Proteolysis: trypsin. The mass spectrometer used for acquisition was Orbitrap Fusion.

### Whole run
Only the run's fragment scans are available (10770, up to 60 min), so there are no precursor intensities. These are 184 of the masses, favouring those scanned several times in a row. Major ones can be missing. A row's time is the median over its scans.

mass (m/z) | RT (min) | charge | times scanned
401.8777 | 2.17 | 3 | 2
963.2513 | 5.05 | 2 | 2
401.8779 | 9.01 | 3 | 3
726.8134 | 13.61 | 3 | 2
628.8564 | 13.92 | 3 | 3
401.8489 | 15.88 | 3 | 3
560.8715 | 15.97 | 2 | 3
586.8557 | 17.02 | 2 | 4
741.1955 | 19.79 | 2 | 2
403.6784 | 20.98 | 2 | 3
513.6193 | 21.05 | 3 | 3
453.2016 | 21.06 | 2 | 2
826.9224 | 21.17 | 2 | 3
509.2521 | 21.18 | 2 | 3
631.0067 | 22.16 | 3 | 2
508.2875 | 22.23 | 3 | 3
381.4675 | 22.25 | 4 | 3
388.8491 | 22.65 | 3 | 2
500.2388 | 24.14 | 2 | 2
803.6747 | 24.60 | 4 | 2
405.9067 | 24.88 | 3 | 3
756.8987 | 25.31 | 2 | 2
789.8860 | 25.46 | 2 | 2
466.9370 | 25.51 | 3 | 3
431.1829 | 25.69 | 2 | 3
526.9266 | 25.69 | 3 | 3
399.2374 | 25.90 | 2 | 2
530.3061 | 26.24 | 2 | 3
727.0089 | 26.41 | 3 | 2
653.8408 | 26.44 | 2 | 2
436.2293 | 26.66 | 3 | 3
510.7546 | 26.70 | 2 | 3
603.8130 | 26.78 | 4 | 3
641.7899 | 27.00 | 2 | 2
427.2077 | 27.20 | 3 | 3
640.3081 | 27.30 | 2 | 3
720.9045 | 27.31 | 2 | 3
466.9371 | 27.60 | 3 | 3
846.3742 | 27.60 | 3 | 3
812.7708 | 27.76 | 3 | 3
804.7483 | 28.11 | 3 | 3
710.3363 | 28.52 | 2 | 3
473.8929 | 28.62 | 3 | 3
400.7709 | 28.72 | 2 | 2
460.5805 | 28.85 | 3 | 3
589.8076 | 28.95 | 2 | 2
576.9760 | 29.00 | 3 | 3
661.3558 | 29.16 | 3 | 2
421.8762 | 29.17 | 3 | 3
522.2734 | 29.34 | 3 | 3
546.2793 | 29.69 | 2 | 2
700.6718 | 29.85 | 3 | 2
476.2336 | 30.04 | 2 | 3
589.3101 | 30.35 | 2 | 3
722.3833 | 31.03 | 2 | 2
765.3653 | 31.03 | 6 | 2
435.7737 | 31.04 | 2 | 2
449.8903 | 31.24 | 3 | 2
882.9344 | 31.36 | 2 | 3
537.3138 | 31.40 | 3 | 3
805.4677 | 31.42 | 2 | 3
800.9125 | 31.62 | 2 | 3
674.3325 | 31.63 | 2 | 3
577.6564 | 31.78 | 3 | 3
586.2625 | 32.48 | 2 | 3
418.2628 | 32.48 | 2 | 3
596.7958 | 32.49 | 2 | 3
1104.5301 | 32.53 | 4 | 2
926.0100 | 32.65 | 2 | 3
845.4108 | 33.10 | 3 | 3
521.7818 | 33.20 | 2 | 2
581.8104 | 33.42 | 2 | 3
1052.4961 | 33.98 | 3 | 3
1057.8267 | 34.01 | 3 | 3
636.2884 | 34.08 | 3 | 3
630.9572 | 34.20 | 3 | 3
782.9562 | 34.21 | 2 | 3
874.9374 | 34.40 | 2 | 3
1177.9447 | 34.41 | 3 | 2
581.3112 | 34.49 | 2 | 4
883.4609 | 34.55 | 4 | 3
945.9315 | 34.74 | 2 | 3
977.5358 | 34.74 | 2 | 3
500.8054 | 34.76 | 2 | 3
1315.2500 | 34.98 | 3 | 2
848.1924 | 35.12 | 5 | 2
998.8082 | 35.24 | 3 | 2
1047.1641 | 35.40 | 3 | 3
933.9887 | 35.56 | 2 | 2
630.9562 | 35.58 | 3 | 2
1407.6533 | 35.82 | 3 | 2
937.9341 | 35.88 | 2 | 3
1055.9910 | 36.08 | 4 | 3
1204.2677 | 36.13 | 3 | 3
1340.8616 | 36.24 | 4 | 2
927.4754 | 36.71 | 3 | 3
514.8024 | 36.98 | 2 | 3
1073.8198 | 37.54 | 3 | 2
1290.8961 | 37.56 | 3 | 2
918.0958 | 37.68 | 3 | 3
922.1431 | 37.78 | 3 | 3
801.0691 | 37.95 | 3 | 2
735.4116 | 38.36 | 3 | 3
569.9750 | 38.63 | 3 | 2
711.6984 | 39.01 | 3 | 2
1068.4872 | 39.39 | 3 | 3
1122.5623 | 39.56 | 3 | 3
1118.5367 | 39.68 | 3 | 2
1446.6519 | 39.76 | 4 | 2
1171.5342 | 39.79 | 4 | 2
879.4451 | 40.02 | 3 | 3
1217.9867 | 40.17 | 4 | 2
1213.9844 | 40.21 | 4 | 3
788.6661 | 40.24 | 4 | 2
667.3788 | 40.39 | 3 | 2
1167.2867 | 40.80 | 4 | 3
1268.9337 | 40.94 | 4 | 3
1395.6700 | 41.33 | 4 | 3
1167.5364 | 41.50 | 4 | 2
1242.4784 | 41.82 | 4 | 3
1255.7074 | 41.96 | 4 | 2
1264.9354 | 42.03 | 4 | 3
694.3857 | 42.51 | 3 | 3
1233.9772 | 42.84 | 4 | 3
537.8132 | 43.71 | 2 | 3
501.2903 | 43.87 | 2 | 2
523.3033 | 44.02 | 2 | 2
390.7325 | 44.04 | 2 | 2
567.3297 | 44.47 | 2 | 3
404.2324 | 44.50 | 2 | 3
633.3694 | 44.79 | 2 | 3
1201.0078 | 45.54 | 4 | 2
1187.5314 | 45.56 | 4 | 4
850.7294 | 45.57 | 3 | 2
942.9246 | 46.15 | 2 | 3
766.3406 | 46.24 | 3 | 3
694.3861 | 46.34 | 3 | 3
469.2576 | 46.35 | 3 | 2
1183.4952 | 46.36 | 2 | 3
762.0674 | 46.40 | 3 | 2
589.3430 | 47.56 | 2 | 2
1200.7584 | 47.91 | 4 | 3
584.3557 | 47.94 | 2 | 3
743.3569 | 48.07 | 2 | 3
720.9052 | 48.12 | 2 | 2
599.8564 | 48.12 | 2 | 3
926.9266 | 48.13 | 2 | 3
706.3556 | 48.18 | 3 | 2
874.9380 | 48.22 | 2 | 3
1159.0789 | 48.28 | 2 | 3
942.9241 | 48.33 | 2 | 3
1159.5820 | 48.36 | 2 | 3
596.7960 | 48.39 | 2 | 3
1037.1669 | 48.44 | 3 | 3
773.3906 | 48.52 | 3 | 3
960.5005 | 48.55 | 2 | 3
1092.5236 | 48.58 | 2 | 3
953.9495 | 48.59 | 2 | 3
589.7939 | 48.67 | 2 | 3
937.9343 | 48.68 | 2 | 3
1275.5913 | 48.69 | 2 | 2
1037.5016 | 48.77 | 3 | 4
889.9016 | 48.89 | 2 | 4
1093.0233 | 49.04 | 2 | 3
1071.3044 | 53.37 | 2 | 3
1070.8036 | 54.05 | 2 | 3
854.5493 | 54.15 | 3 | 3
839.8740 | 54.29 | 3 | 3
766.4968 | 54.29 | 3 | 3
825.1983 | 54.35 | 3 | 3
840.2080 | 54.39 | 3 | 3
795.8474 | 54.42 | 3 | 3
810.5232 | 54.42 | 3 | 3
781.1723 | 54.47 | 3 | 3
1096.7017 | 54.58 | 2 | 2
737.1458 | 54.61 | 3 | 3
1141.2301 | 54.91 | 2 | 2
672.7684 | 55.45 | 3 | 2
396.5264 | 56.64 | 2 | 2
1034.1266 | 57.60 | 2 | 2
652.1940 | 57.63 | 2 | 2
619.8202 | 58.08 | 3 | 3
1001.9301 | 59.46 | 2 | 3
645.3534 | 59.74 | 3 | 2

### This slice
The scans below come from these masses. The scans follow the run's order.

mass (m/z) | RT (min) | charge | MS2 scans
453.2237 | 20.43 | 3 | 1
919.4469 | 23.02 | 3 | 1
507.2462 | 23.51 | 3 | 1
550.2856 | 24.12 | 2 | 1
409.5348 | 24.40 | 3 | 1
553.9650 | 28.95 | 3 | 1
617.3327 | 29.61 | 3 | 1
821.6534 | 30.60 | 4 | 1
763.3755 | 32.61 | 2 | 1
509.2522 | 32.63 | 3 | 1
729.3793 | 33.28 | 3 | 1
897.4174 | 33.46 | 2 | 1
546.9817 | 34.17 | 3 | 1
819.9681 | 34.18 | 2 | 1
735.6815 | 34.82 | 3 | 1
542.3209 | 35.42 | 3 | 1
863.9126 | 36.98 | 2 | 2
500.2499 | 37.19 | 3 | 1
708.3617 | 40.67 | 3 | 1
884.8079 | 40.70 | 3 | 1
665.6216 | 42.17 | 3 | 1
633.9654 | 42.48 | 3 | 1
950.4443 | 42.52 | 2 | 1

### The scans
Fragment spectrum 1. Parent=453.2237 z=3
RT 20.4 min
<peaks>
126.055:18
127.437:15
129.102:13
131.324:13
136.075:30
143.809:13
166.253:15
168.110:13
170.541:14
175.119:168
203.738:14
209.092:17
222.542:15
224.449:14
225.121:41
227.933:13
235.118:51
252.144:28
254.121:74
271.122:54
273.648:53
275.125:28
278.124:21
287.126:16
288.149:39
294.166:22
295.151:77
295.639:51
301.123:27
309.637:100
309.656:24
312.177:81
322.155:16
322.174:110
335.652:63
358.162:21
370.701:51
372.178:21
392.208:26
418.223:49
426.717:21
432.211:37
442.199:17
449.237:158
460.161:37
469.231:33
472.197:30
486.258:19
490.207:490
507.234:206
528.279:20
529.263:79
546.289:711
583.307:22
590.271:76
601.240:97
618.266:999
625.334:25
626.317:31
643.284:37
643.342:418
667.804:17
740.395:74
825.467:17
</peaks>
Suggested sequence: MRSDQPPPHHR
Reliability: 99%
Assigned peaks: y1 at 175.119; y3^2 at 225.121; int(PH) at 235.118; b2-17 at 271.122; y4^2 at 273.648; int(HH) at 275.125; b2 at 288.149; y2-18 at 294.166; y2-17 at 295.151; b5-17^2 at 301.123; b5^2 at 309.637; y2 at 312.177; y5^2 at 322.174; b6^2 at 358.162; y6^2 at 370.701; int(PHH) at 372.178; y3-17 at 432.211; y3 at 449.237; int(PPHH) at 469.231; b4-18 at 472.197; b4 at 490.207; y4-18 at 528.279; y4-17 at 529.263; y4 at 546.289; a5 at 590.271; b5-17 at 601.240; b5 at 618.266; y5-17 at 626.317; y5 at 643.342; y6 at 740.395

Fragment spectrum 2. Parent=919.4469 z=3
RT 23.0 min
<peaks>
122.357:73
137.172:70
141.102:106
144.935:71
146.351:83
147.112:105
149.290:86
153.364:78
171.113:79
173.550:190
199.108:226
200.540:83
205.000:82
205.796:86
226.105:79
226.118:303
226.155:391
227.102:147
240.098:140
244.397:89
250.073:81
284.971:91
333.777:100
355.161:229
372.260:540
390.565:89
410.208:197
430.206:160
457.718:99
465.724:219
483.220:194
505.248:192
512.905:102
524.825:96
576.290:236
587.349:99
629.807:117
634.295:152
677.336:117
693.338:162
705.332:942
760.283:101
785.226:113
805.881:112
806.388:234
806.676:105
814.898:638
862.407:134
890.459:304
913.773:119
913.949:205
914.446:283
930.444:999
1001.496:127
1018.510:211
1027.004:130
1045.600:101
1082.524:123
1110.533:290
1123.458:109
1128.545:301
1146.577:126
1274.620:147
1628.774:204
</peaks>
Suggested sequence: APAQHAEPQPTPEQQQQSSESQPKK
Reliability: 99%
Assigned peaks: a2 at 141.102; y1 at 147.112; int(PT-28) at 171.113; int(PT) at 199.108; int(PQ) at 226.118; int(PK) at 226.155; int(EP) at 227.102; int(EPQ) at 355.161; y3 at 372.260; b9^2 at 465.724; int(PEQQ) at 483.220; b5 at 505.248; b6 at 576.290; y5 at 587.349; int(PAQHAE) at 634.295; a7 at 677.336; y12-17^2 at 693.338; b7 at 705.332; b15^2 at 805.881; y14-17^2 at 806.388; y14^2 at 814.898; y8 at 890.459; precursor-17^3 at 913.773; y16^2 at 913.949; y16^2+i at 914.446; b9 at 930.444; y9-17 at 1001.496; y9 at 1018.510; b11-18 at 1110.533; b11 at 1128.545; y10 at 1146.577; y14 at 1628.774

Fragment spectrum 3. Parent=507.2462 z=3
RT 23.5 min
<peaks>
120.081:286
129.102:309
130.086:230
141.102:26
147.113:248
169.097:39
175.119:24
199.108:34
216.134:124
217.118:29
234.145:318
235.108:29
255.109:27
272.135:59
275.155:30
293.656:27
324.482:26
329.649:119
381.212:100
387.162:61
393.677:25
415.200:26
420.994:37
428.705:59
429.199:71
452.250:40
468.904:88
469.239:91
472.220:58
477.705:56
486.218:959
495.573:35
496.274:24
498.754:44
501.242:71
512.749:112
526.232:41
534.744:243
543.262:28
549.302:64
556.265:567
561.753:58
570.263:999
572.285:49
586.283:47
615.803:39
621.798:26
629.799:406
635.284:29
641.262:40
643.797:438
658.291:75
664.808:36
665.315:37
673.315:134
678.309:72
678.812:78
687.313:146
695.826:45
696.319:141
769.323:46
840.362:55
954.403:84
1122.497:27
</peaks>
Suggested sequence: DRDRDQANPAFSK
Reliability: 99%
Assigned peaks: F immonium at 120.081; y1-18 at 129.102; y1-17 at 130.086; int(PA-28) at 141.102; y1 at 147.113; int(PA) at 169.097; y2-18 at 216.134; y2-17 at 217.118; y2 at 234.145; int(FS) at 235.108; b2-17 at 255.109; b2 at 272.135; y5^2 at 275.155; b5^2 at 329.649; y3 at 381.212; b3 at 387.162; b6^2 at 393.677; b7^2 at 429.199; y4 at 452.250; y12^3 at 468.904; y12^3+i at 469.239; b8-17^2 at 477.705; b8^2 at 486.218; precursor-18^3 at 501.242; b4-17 at 526.232; b9^2 at 534.744; b4 at 543.262; y5 at 549.302; b10-17^2 at 561.753; b10^2 at 570.263; b11-17^2 at 635.284; b5-17 at 641.262; b11^2 at 643.797; b5 at 658.291; b12-18^2 at 678.309; b12-18^2+i at 678.812; b12^2 at 687.313; b6-17 at 769.323; b7-17 at 840.362; b8-17 at 954.403; b10-17 at 1122.497

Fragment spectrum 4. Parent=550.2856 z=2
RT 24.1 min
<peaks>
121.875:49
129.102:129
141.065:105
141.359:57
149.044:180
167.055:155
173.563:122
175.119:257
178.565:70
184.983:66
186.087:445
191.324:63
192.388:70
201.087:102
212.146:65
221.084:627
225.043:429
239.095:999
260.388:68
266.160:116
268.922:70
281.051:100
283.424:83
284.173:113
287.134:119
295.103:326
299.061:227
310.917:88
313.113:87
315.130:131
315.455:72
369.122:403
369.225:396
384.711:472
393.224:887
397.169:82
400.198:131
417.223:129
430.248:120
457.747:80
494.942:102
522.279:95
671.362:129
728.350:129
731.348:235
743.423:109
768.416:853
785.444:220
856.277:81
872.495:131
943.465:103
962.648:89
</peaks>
Suggested sequence: GGAEPYRPPR
Reliability: 90%
Assigned peaks: y1 at 175.119; b3 at 186.087; a4 at 287.134; b4 at 315.130; y3 at 369.225; y6-17^2 at 384.711; y6^2 at 393.224; int(PYR) at 417.223; y7^2 at 457.747; y5-17 at 671.362; b7 at 731.348; y6-17 at 768.416; y6 at 785.444

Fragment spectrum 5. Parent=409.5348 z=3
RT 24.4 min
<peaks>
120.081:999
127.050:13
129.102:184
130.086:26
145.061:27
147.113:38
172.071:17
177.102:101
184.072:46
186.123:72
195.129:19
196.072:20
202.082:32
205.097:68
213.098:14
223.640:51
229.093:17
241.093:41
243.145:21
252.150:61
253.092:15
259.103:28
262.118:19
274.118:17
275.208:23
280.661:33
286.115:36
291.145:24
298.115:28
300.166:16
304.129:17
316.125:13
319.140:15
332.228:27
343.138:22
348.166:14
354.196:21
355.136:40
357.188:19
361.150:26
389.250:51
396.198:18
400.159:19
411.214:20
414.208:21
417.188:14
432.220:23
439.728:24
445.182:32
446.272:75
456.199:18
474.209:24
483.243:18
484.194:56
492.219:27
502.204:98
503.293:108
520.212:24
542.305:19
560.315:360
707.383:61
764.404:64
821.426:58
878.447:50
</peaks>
Suggested sequence: FGGSGGGFGGGGGKK
Reliability: 99%
Assigned peaks: F immonium at 120.081; int(GS-18) at 127.050; y1-18 at 129.102; y1-17 at 130.086; int(GS) at 145.061; y1 at 147.113; int(GGG) at 172.071; a2 at 177.102; int(GGS-18) at 184.072; int(GK) at 186.123; y4^2 at 195.129; int(GGS) at 202.082; b2 at 205.097; y5^2 at 223.640; int(GGGG) at 229.093; int(GGK) at 243.145; y6^2 at 252.150; int(GGSG) at 259.103; b3 at 262.118; y2 at 275.208; y7^2 at 280.661; int(GGGK) at 300.166; int(GGGF) at 319.140; y3 at 332.228; y8^2 at 354.196; y4 at 389.250; y10^2 at 411.214; y11^2 at 439.728; b6-18 at 445.182; y5 at 446.272; y12^2 at 483.243; a7 at 492.219; b7-18 at 502.204; y6 at 503.293; b7 at 520.212; y7 at 560.315; y8 at 707.383; y9 at 764.404; y10 at 821.426; y11 at 878.447

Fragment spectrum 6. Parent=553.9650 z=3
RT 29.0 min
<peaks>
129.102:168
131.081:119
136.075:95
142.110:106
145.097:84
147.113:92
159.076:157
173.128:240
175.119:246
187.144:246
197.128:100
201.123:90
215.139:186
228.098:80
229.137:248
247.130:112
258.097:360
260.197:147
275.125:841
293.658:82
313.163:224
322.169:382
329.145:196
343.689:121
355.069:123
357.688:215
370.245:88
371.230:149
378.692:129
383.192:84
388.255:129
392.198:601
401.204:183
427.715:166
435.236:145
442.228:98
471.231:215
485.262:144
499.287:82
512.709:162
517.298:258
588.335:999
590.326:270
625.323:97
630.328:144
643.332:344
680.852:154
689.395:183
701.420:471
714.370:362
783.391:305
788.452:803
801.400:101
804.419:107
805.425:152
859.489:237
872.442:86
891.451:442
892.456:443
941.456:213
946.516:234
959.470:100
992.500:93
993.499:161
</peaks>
Suggested sequence: HHPLTGASASLAEQLK
Reliability: 99%
Assigned peaks: y1-18 at 129.102; int(TG-28) at 131.081; y1 at 147.113; int(TG) at 159.076; int(SL-28) at 173.128; int(LT-28) at 187.144; int(LT-18) at 197.128; int(SL) at 201.123; int(LT) at 215.139; a2 at 247.130; y2 at 260.197; b2 at 275.125; b5^2 at 293.658; b6-18^2 at 313.163; b6^2 at 322.169; int(AEQ) at 329.145; b7^2 at 357.688; y3-18 at 370.245; y3-17 at 371.230; y3 at 388.255; b8-18^2 at 392.198; b8^2 at 401.204; b9-18^2 at 427.715; int(LAEQ) at 442.228; b10-18^2 at 471.231; b4 at 485.262; y4-18 at 499.287; y4 at 517.298; y5 at 588.335; b6-18 at 625.323; b6 at 643.332; y6 at 701.420; b7 at 714.370; b8-18 at 783.391; y7 at 788.452; b8 at 801.400; y8 at 859.489; b9 at 872.442; b10-18 at 941.456; y9 at 946.516; b10 at 959.470

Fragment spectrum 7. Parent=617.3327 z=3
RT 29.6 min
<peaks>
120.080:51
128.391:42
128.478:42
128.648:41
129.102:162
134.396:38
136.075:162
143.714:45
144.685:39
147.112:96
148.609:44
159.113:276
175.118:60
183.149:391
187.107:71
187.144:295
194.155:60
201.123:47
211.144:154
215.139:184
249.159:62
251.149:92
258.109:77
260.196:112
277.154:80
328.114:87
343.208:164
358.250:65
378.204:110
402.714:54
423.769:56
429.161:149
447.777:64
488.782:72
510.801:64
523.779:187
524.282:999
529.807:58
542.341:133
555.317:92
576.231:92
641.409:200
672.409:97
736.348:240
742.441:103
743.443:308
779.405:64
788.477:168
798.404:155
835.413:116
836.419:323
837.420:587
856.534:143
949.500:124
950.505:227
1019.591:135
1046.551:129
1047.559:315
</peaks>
Suggested sequence: unidentified

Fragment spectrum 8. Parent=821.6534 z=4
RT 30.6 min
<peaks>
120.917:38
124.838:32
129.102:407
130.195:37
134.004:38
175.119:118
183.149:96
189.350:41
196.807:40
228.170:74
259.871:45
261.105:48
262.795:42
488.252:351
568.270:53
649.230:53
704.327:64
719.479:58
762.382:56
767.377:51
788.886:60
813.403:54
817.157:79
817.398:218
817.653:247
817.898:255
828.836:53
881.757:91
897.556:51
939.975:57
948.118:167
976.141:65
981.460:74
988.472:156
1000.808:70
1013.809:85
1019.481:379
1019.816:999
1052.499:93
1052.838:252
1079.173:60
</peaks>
Suggested sequence: KVGGTGAAGGRPGNEPMLVEMSPDGSSLENGRR
Reliability: 60%
Alternatives: something else, 40%
Assigned peaks: y1 at 175.119; b2 at 228.170; y9^2 at 488.252; precursor-18^4 at 817.157; b20^2 at 939.975; y29^3 at 981.460; y31^3 at 1019.481; y31^3+i at 1019.816; y19^2 at 1052.499

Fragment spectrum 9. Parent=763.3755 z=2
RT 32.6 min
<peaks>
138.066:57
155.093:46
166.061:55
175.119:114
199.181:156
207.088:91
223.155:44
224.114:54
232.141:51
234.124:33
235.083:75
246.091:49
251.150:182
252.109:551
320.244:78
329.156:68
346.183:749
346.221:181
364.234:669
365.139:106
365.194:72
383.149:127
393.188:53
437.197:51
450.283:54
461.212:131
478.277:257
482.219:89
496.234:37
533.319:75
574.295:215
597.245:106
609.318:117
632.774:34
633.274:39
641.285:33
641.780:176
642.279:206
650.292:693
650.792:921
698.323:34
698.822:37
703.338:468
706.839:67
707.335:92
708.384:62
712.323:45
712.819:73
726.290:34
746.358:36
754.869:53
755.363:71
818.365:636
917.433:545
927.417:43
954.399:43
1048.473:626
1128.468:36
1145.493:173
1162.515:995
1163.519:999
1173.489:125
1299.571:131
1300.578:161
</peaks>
Suggested sequence: none found

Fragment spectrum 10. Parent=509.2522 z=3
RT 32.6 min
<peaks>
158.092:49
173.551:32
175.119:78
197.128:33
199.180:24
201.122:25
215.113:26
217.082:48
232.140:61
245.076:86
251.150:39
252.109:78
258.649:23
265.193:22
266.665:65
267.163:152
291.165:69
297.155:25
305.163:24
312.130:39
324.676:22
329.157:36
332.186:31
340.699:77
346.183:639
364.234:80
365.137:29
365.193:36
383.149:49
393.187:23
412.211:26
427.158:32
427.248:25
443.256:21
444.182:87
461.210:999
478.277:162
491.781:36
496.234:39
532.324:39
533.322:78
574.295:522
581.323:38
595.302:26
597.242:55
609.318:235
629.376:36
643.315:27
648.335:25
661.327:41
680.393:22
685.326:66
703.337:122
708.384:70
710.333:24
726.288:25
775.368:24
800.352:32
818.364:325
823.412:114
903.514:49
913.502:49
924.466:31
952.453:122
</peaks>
Suggested sequence: none found

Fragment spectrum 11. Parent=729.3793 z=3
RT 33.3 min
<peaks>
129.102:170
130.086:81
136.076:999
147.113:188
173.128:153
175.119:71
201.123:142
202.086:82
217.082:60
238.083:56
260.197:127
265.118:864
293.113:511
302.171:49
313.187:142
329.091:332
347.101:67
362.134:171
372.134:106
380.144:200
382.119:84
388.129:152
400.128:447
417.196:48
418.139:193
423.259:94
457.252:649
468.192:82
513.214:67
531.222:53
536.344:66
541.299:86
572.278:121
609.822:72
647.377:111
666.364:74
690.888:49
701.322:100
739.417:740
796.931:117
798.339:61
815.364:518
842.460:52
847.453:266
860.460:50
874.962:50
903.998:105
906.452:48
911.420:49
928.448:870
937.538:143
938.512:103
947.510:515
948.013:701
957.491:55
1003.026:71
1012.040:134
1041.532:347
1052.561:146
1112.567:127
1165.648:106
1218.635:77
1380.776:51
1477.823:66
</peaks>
Suggested sequence: YESLTDPSKLDSGKELYIK
Reliability: 99%
Assigned peaks: y1-18 at 129.102; y1-17 at 130.086; Y immonium at 136.076; y1 at 147.113; int(SL-28) at 173.128; int(SL) at 201.123; int(ES) at 217.082; y2 at 260.197; a2 at 265.118; b2 at 293.113; int(SLT) at 302.171; int(PSK) at 313.187; b3-18 at 362.134; b3 at 380.144; int(SLTD) at 417.196; y3 at 423.259; y4 at 536.344; int(PSKLD) at 541.299; y11^2 at 647.377; y12^2 at 690.888; y13^2 at 739.417; y14^2 at 796.931; y15^2 at 847.453; y16^2 at 903.998; y8 at 937.538; y17-18^2 at 938.512; y17^2 at 947.510; y17^2+i at 948.013; y18-18^2 at 1003.026; y18^2 at 1012.040; y9 at 1052.561; y10 at 1165.648; y12 at 1380.776; y13 at 1477.823

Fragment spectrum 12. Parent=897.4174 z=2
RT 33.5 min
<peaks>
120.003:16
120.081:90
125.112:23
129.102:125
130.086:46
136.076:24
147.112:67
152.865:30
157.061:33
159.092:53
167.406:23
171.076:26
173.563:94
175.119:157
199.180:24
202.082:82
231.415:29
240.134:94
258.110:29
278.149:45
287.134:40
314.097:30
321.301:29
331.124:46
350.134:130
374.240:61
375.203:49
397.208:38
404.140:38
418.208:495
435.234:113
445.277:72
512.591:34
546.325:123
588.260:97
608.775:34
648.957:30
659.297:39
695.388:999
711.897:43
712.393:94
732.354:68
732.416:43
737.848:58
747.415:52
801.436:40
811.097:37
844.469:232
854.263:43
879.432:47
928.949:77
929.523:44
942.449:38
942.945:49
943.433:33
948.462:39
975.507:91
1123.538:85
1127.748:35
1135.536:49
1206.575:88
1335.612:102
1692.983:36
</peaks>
Suggested sequence: SNEKEAC[Carbamidomethyl]GWWTANIK
Reliability: 99%
Assigned peaks: y1-18 at 129.102; y1-17 at 130.086; y1 at 147.112; W immonium at 159.092; b2 at 202.082; int(TAN) at 287.134; b3-17 at 314.097; b3 at 331.124; y3 at 374.240; int(C[Carbamidomethyl]GW) at 404.140; y4 at 445.277; y5 at 546.325; b5 at 588.260; b6 at 659.297; y12^2 at 732.354; y8 at 975.507; y9 at 1135.536; y10 at 1206.575; y11 at 1335.612

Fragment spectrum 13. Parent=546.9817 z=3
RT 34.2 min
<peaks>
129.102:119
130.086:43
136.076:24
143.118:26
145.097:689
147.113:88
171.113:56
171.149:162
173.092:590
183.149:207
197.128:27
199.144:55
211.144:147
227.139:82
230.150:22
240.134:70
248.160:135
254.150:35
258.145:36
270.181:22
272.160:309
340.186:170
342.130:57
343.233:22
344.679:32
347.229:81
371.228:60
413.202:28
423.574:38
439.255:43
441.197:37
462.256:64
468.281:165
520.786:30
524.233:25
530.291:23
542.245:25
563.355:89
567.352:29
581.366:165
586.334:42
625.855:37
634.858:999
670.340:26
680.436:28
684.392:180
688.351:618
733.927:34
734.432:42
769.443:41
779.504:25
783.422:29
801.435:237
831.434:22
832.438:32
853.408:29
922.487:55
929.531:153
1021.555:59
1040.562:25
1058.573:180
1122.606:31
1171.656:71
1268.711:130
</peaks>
Suggested sequence: TAVVPLEKLPEDVTK
Reliability: 99%
Assigned peaks: y1-18 at 129.102; y1-17 at 130.086; int(AV-28) at 143.118; a2 at 145.097; y1 at 147.113; int(AV) at 171.113; int(VV-28) at 171.149; b2 at 173.092; int(PL-28) at 183.149; int(VP) at 197.128; int(VV) at 199.144; int(PL) at 211.144; y2-18 at 230.150; int(EK-18) at 240.134; y2 at 248.160; b3-18 at 254.150; int(EK) at 258.145; int(AVV) at 270.181; b3 at 272.160; int(PLE) at 340.186; int(PED) at 342.130; a4 at 343.233; y6^2 at 344.679; y3 at 347.229; b4 at 371.228; int(VPLE) at 439.255; int(PEDV) at 441.197; y4 at 462.256; b5 at 468.281; y9-18^2 at 520.786; int(PEDVT) at 542.245; b6-18 at 563.355; b6 at 581.366; y10^2 at 586.334; y11-18^2 at 625.855; y11^2 at 634.858; y6-18 at 670.340; y12^2 at 684.392; y6 at 688.351; y13^2 at 733.927; y13^2+i at 734.432; y14^2 at 769.443; y7-18 at 783.422; y7 at 801.435; y8 at 929.531; y9-18 at 1040.562; y9 at 1058.573; y10 at 1171.656; y11 at 1268.711

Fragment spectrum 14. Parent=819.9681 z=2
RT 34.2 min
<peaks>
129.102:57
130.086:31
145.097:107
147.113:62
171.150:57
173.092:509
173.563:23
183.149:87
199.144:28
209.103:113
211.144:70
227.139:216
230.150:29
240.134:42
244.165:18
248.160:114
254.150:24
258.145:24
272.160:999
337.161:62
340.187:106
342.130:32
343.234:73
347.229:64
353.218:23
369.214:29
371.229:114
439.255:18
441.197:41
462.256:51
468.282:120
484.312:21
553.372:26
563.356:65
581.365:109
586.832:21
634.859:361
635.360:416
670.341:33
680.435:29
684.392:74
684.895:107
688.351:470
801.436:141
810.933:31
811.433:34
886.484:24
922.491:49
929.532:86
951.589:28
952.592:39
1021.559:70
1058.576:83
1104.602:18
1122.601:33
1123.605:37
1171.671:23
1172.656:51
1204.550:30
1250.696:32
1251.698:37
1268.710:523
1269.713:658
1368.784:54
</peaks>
The same neutral mass as scan 13, in a different charge state and at about the same time. Shared peaks include that scan's y4, y6, y7, y8, y9, y11, y11^2 and y12^2.
Suggested sequence: TAVVPLEKLPEDVTK
Reliability: 99%
Assigned peaks: y1-18 at 129.102; y1-17 at 130.086; a2 at 145.097; y1 at 147.113; int(VV-28) at 171.150; b2 at 173.092; int(PL-28) at 183.149; int(VV) at 199.144; int(PL) at 211.144; y2-18 at 230.150; int(EK-18) at 240.134; a3 at 244.165; y2 at 248.160; b3-18 at 254.150; int(EK) at 258.145; b3 at 272.160; int(PLE) at 340.187; int(PED) at 342.130; a4 at 343.234; y3 at 347.229; b4-18 at 353.218; b4 at 371.229; int(VPLE) at 439.255; int(PEDV) at 441.197; y4 at 462.256; b5 at 468.282; int(LEKL) at 484.312; a6 at 553.372; b6-18 at 563.356; b6 at 581.365; y11^2 at 634.859; y11^2+i at 635.360; y6-18 at 670.341; y12^2 at 684.392; y12^2+i at 684.895; y6 at 688.351; y7 at 801.436; y8 at 929.532; b9 at 951.589; y9 at 1058.576; y11-18 at 1250.696; y11-18+i at 1251.698; y11 at 1268.710; y11+i at 1269.713

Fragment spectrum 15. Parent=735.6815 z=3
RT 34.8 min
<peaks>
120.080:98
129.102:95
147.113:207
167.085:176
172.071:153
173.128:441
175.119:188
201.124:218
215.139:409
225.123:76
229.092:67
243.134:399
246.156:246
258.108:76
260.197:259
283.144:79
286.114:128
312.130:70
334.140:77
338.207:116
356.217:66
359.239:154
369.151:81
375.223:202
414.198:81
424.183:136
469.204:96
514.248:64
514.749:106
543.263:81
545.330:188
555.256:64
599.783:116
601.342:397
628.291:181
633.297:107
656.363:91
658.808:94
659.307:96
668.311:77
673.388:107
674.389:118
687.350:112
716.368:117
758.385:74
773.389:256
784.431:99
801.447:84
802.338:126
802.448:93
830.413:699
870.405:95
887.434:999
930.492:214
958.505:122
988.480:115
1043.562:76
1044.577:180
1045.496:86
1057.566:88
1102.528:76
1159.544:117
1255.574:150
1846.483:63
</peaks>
Suggested sequence: SLNGNFGELGGGGGTGGGDNQLAR
Reliability: 99%
Assigned peaks: F immonium at 120.080; int(NG) at 172.071; a2 at 173.128; y1 at 175.119; b2 at 201.124; int(EL-28) at 215.139; int(EL-18) at 225.123; int(GGGG) at 229.092; int(EL) at 243.134; y2 at 246.156; int(NGN) at 286.114; int(FGE) at 334.140; y3 at 359.239; b5-17 at 469.204; y11-18^2 at 514.248; y14-18^2 at 599.783; y5 at 601.342; y15-18^2 at 628.291; b6 at 633.297; y6 at 716.368; y7 at 773.389; b8-17 at 802.338; y8 at 830.413; y9-17 at 870.405; y9 at 887.434; y10 at 988.480; y11 at 1045.496; y12 at 1102.528; y13 at 1159.544; y15-18 at 1255.574

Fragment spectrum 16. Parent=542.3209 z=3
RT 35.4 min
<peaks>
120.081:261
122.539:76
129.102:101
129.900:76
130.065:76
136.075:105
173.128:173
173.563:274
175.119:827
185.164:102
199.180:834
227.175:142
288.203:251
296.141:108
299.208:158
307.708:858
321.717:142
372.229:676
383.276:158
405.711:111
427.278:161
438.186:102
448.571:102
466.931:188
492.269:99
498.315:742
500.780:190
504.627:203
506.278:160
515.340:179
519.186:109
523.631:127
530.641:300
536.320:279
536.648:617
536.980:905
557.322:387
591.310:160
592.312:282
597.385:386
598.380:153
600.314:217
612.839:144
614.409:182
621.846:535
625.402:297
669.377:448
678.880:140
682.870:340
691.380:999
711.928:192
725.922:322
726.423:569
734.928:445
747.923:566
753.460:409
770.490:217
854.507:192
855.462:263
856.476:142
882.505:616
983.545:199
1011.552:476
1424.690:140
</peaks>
Suggested sequence: LIRELQEEVARLR
Reliability: 99%
Assigned peaks: y1 at 175.119; a2 at 199.180; b2 at 227.175; y2 at 288.203; y5^2 at 307.708; y6^2 at 372.229; b3 at 383.276; y3-17 at 427.278; y11^3 at 466.931; y8-17^2 at 492.269; y4-17 at 498.315; y8^2 at 500.780; y12^3 at 504.627; b8^2 at 506.278; y4 at 515.340; precursor-18^3 at 536.320; precursor-17^3 at 536.648; precursor-17^3+i at 536.980; y9^2 at 557.322; y5-17 at 597.385; y10-18^2 at 612.839; y5 at 614.409; y10^2 at 621.846; b5 at 625.402; b11^2 at 669.377; y11-17^2 at 691.380; b12^2 at 725.922; y6-17 at 726.423; y12-17^2 at 747.923; b6 at 753.460; a7 at 854.507; y7-17 at 855.462; b7 at 882.505; a8 at 983.545; b8 at 1011.552

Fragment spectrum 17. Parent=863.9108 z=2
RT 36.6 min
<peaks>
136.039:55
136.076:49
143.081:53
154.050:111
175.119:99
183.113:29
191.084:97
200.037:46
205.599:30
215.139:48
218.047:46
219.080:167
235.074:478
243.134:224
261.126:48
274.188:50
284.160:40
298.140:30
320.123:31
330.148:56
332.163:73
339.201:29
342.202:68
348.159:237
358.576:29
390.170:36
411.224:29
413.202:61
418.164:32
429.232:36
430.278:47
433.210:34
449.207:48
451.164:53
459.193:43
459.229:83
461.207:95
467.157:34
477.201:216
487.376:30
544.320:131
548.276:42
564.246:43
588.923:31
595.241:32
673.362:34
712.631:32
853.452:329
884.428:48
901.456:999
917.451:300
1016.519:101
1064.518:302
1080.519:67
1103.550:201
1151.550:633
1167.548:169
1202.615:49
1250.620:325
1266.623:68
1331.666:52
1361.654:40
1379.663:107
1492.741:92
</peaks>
Suggested sequence: SM[Oxidation]LEVSYPMENGVVR
Reliability: 99%
Assigned peaks: Y immonium at 136.076; y1 at 175.119; int(LE-28) at 215.139; b2 at 235.074; int(LE) at 243.134; int(M[Oxidation]L) at 261.126; y2 at 274.188; b3-64 at 284.160; b3-18 at 330.148; int(LEV) at 342.202; b3 at 348.159; int(M[Oxidation]LE) at 390.170; b4-64 at 413.202; int(LEVS) at 429.232; y4 at 430.278; a4 at 449.207; b4-18 at 459.193; b4 at 477.201; y5 at 544.320; y6 at 673.362; y8-17 at 884.428; y8 at 901.456; y9 at 1064.518; y10 at 1151.550; y11 at 1250.620; y12-18 at 1361.654; y12 at 1379.663; y13 at 1492.741

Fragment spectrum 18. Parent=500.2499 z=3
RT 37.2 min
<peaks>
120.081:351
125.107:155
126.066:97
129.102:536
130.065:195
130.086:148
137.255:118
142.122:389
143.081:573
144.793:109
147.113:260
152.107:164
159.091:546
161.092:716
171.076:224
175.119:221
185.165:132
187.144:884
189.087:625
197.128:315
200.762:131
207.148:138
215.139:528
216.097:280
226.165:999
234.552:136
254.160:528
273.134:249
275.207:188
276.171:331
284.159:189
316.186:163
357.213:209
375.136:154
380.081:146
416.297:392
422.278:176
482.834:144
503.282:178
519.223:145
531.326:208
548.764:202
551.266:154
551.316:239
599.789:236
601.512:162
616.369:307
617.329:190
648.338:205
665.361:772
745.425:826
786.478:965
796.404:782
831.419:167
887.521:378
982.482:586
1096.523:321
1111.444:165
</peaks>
Suggested sequence: STLTNWMNEFKK
Reliability: 99%
Assigned peaks: F immonium at 120.081; y1-18 at 129.102; y1-17 at 130.086; y1 at 147.113; W immonium at 159.091; a2 at 161.092; b2-18 at 171.076; b2 at 189.087; y2 at 275.207; b3-18 at 284.159; int(TLT) at 316.186; int(MNE) at 375.136; y3 at 422.278; y8^2 at 548.764; y4 at 551.316; y5-17 at 648.338; y5 at 665.361; y6 at 796.404; y7 at 982.482; y8 at 1096.523

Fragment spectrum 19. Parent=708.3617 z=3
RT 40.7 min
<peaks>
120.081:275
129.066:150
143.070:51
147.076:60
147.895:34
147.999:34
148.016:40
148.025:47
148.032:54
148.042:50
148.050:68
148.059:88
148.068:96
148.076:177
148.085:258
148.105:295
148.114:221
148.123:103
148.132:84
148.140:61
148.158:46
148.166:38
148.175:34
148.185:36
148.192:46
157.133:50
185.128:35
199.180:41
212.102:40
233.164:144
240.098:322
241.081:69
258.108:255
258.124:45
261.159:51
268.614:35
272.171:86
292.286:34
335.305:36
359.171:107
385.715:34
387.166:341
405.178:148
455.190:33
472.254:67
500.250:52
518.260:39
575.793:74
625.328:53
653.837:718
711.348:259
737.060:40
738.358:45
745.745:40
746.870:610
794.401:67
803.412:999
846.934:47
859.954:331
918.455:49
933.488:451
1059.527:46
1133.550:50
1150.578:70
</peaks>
Suggested sequence: EQFILADGVSQSMAAFRPR
Reliability: 99%
Assigned peaks: F immonium at 120.081; int(LA-28) at 157.133; int(LA) at 185.128; int(FI-28) at 233.164; b2-18 at 240.098; b2-17 at 241.081; b2 at 258.108; int(FI) at 261.159; y2 at 272.171; b3-18 at 387.166; b3 at 405.178; b4-18 at 500.250; b4 at 518.260; y10^2 at 575.793; y11^2 at 625.328; y12^2 at 653.837; y13^2 at 711.348; y14-17^2 at 738.358; y14^2 at 746.870; y15-18^2 at 794.401; y15^2 at 803.412; y16^2 at 859.954; y8-17 at 918.455; y17^2 at 933.488; y10-17 at 1133.550; y10 at 1150.578

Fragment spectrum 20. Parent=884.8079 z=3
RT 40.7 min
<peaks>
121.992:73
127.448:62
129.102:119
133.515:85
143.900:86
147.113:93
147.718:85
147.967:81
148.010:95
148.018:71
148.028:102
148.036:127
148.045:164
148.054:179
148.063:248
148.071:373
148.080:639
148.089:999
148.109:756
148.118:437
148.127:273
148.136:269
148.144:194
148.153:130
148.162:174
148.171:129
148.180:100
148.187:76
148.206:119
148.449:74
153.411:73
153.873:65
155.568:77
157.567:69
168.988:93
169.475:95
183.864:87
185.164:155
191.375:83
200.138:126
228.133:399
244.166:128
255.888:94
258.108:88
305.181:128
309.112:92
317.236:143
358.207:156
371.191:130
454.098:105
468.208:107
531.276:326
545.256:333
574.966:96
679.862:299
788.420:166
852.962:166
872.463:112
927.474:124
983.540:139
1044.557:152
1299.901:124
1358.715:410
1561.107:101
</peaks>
Suggested sequence: LNLGEAIAQGIVDPSSTVVKEPETGK
Reliability: 60%
Alternatives: something else, 40%
Assigned peaks: y1-18 at 129.102; y1 at 147.113; a2 at 200.138; b2 at 228.133; y3 at 305.181; y5 at 531.276; y13^2 at 679.862; y7 at 788.420; y18-17^2 at 927.474; y13 at 1358.715

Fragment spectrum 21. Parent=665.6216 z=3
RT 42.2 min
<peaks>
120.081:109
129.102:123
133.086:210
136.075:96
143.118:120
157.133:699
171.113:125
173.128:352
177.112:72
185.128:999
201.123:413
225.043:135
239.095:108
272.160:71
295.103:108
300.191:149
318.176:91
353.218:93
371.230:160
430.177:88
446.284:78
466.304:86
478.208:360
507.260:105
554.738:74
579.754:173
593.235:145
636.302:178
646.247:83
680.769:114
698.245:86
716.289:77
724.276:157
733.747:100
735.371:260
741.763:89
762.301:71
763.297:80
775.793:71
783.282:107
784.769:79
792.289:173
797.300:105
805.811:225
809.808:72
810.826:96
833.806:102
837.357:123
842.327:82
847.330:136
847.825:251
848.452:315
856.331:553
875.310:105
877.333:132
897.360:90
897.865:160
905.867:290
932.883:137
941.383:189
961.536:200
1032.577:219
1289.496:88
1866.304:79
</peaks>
Suggested sequence: LAVTSYADIADLMDC[Carbamidomethyl]GNK, carrying a calcium ion in place of two protons (+37.947 Da) at an undetermined site
Reliability: 90%
Assigned peaks: y1-18 at 129.102; Y immonium at 136.075; int(AV-28) at 143.118; a2 at 157.133; int(AV) at 171.113; int(VT-28) at 173.128; b2 at 185.128; int(VT) at 201.123; int(AVT) at 272.160; y3 at 318.176; y4 at 478.208; y5 at 593.235; y12^2 at 680.769; y6 at 724.276; y13^2 at 762.301; y14-17^2 at 797.300; y14^2 at 805.811; y7 at 837.357; y15-18^2 at 847.330; y15-17^2 at 847.825; y15^2 at 856.331; y16-17^2 at 897.360; y16-17^2+i at 897.865; y16^2 at 905.867; y17-17^2 at 932.883; y17^2 at 941.383; y11 at 1289.496

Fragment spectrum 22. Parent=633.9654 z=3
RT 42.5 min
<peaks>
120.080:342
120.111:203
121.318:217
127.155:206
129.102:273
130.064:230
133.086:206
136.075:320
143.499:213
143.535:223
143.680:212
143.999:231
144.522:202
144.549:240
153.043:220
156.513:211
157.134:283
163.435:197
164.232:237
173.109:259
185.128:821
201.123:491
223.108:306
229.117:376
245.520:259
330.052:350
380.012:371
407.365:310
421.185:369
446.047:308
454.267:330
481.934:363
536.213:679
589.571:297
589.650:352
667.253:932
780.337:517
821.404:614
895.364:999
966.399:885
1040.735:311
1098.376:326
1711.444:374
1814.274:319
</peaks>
Suggested sequence: LAVTSYADIADLMDCGNK
Reliability: 90%
Assigned peaks: y1-18 at 129.102; Y immonium at 136.075; a2 at 157.134; b2 at 185.128; int(VT) at 201.123; int(DI) at 229.117; y4 at 421.185; b5-18 at 454.267; y5 at 536.213; y6 at 667.253; y7 at 780.337; b8 at 821.404; y8 at 895.364; y9 at 966.399

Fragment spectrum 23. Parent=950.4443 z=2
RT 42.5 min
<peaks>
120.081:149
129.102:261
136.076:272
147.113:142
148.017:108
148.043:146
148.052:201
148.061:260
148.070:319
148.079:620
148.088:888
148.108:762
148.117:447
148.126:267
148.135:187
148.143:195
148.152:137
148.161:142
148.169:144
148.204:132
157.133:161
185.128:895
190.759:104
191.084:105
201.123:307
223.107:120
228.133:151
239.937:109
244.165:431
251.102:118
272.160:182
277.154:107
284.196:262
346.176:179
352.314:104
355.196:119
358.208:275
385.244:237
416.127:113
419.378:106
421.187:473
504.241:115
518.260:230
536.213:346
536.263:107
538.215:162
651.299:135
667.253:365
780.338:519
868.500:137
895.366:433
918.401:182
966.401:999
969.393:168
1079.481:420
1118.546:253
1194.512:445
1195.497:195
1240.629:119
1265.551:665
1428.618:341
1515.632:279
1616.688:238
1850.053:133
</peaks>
The same neutral mass as scan 22, in a different charge state and at about the same time. Recurring here: scan 22's b2, y4, y5, y6, y7, y8 and y9.
Suggested sequence: LAVTSYADIADLMDCGNK
Reliability: 99%
Assigned peaks: y1-18 at 129.102; Y immonium at 136.076; y1 at 147.113; a2 at 157.133; b2 at 185.128; int(VT) at 201.123; int(SY-28) at 223.107; int(SY) at 251.102; int(AVT) at 272.160; b3 at 284.196; b4 at 385.244; y4 at 421.187; y5 at 536.213; y6 at 667.253; y7 at 780.338; y8 at 895.366; y9 at 966.401; y10 at 1079.481; y11 at 1194.512; y12 at 1265.551; y13 at 1428.618; y14 at 1515.632; y15 at 1616.688

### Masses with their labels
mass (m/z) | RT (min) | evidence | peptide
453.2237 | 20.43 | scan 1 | MRSDQPPPHHR
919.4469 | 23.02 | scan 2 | APAQHAEPQPTPEQQQQSSESQPKK
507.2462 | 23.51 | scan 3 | DRDRDQANPAFSK
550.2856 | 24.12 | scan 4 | GGAEPYRPPR
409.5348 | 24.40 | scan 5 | FGGSGGGFGGGGGKK
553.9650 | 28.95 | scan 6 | HHPLTGASASLAEQLK
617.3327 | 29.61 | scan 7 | not assigned
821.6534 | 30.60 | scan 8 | KVGGTGAAGGRPGNEPMLVEMSPDGSSLENGRR (uncertain)
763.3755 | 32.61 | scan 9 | not assigned
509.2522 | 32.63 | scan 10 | not assigned
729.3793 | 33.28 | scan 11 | YESLTDPSKLDSGKELYIK
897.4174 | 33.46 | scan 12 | SNEKEAC[Carbamidomethyl]GWWTANIK
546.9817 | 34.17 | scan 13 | TAVVPLEKLPEDVTK
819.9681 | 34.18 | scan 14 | TAVVPLEKLPEDVTK
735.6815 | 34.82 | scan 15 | SLNGNFGELGGGGGTGGGDNQLAR
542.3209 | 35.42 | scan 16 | LIRELQEEVARLR
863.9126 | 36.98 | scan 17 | SM[Oxidation]LEVSYPMENGVVR
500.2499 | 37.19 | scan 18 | STLTNWMNEFKK
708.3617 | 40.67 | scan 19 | EQFILADGVSQSMAAFRPR
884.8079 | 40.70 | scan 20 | LNLGEAIAQGIVDPSSTVVKEPETGK (uncertain)
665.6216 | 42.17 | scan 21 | LAVTSYADIADLMDC[Carbamidomethyl]GNK with a calcium ion in place of two protons (+37.947 Da); the site is not settled
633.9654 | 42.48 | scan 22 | LAVTSYADIADLMDCGNK
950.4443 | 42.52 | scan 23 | LAVTSYADIADLMDCGNK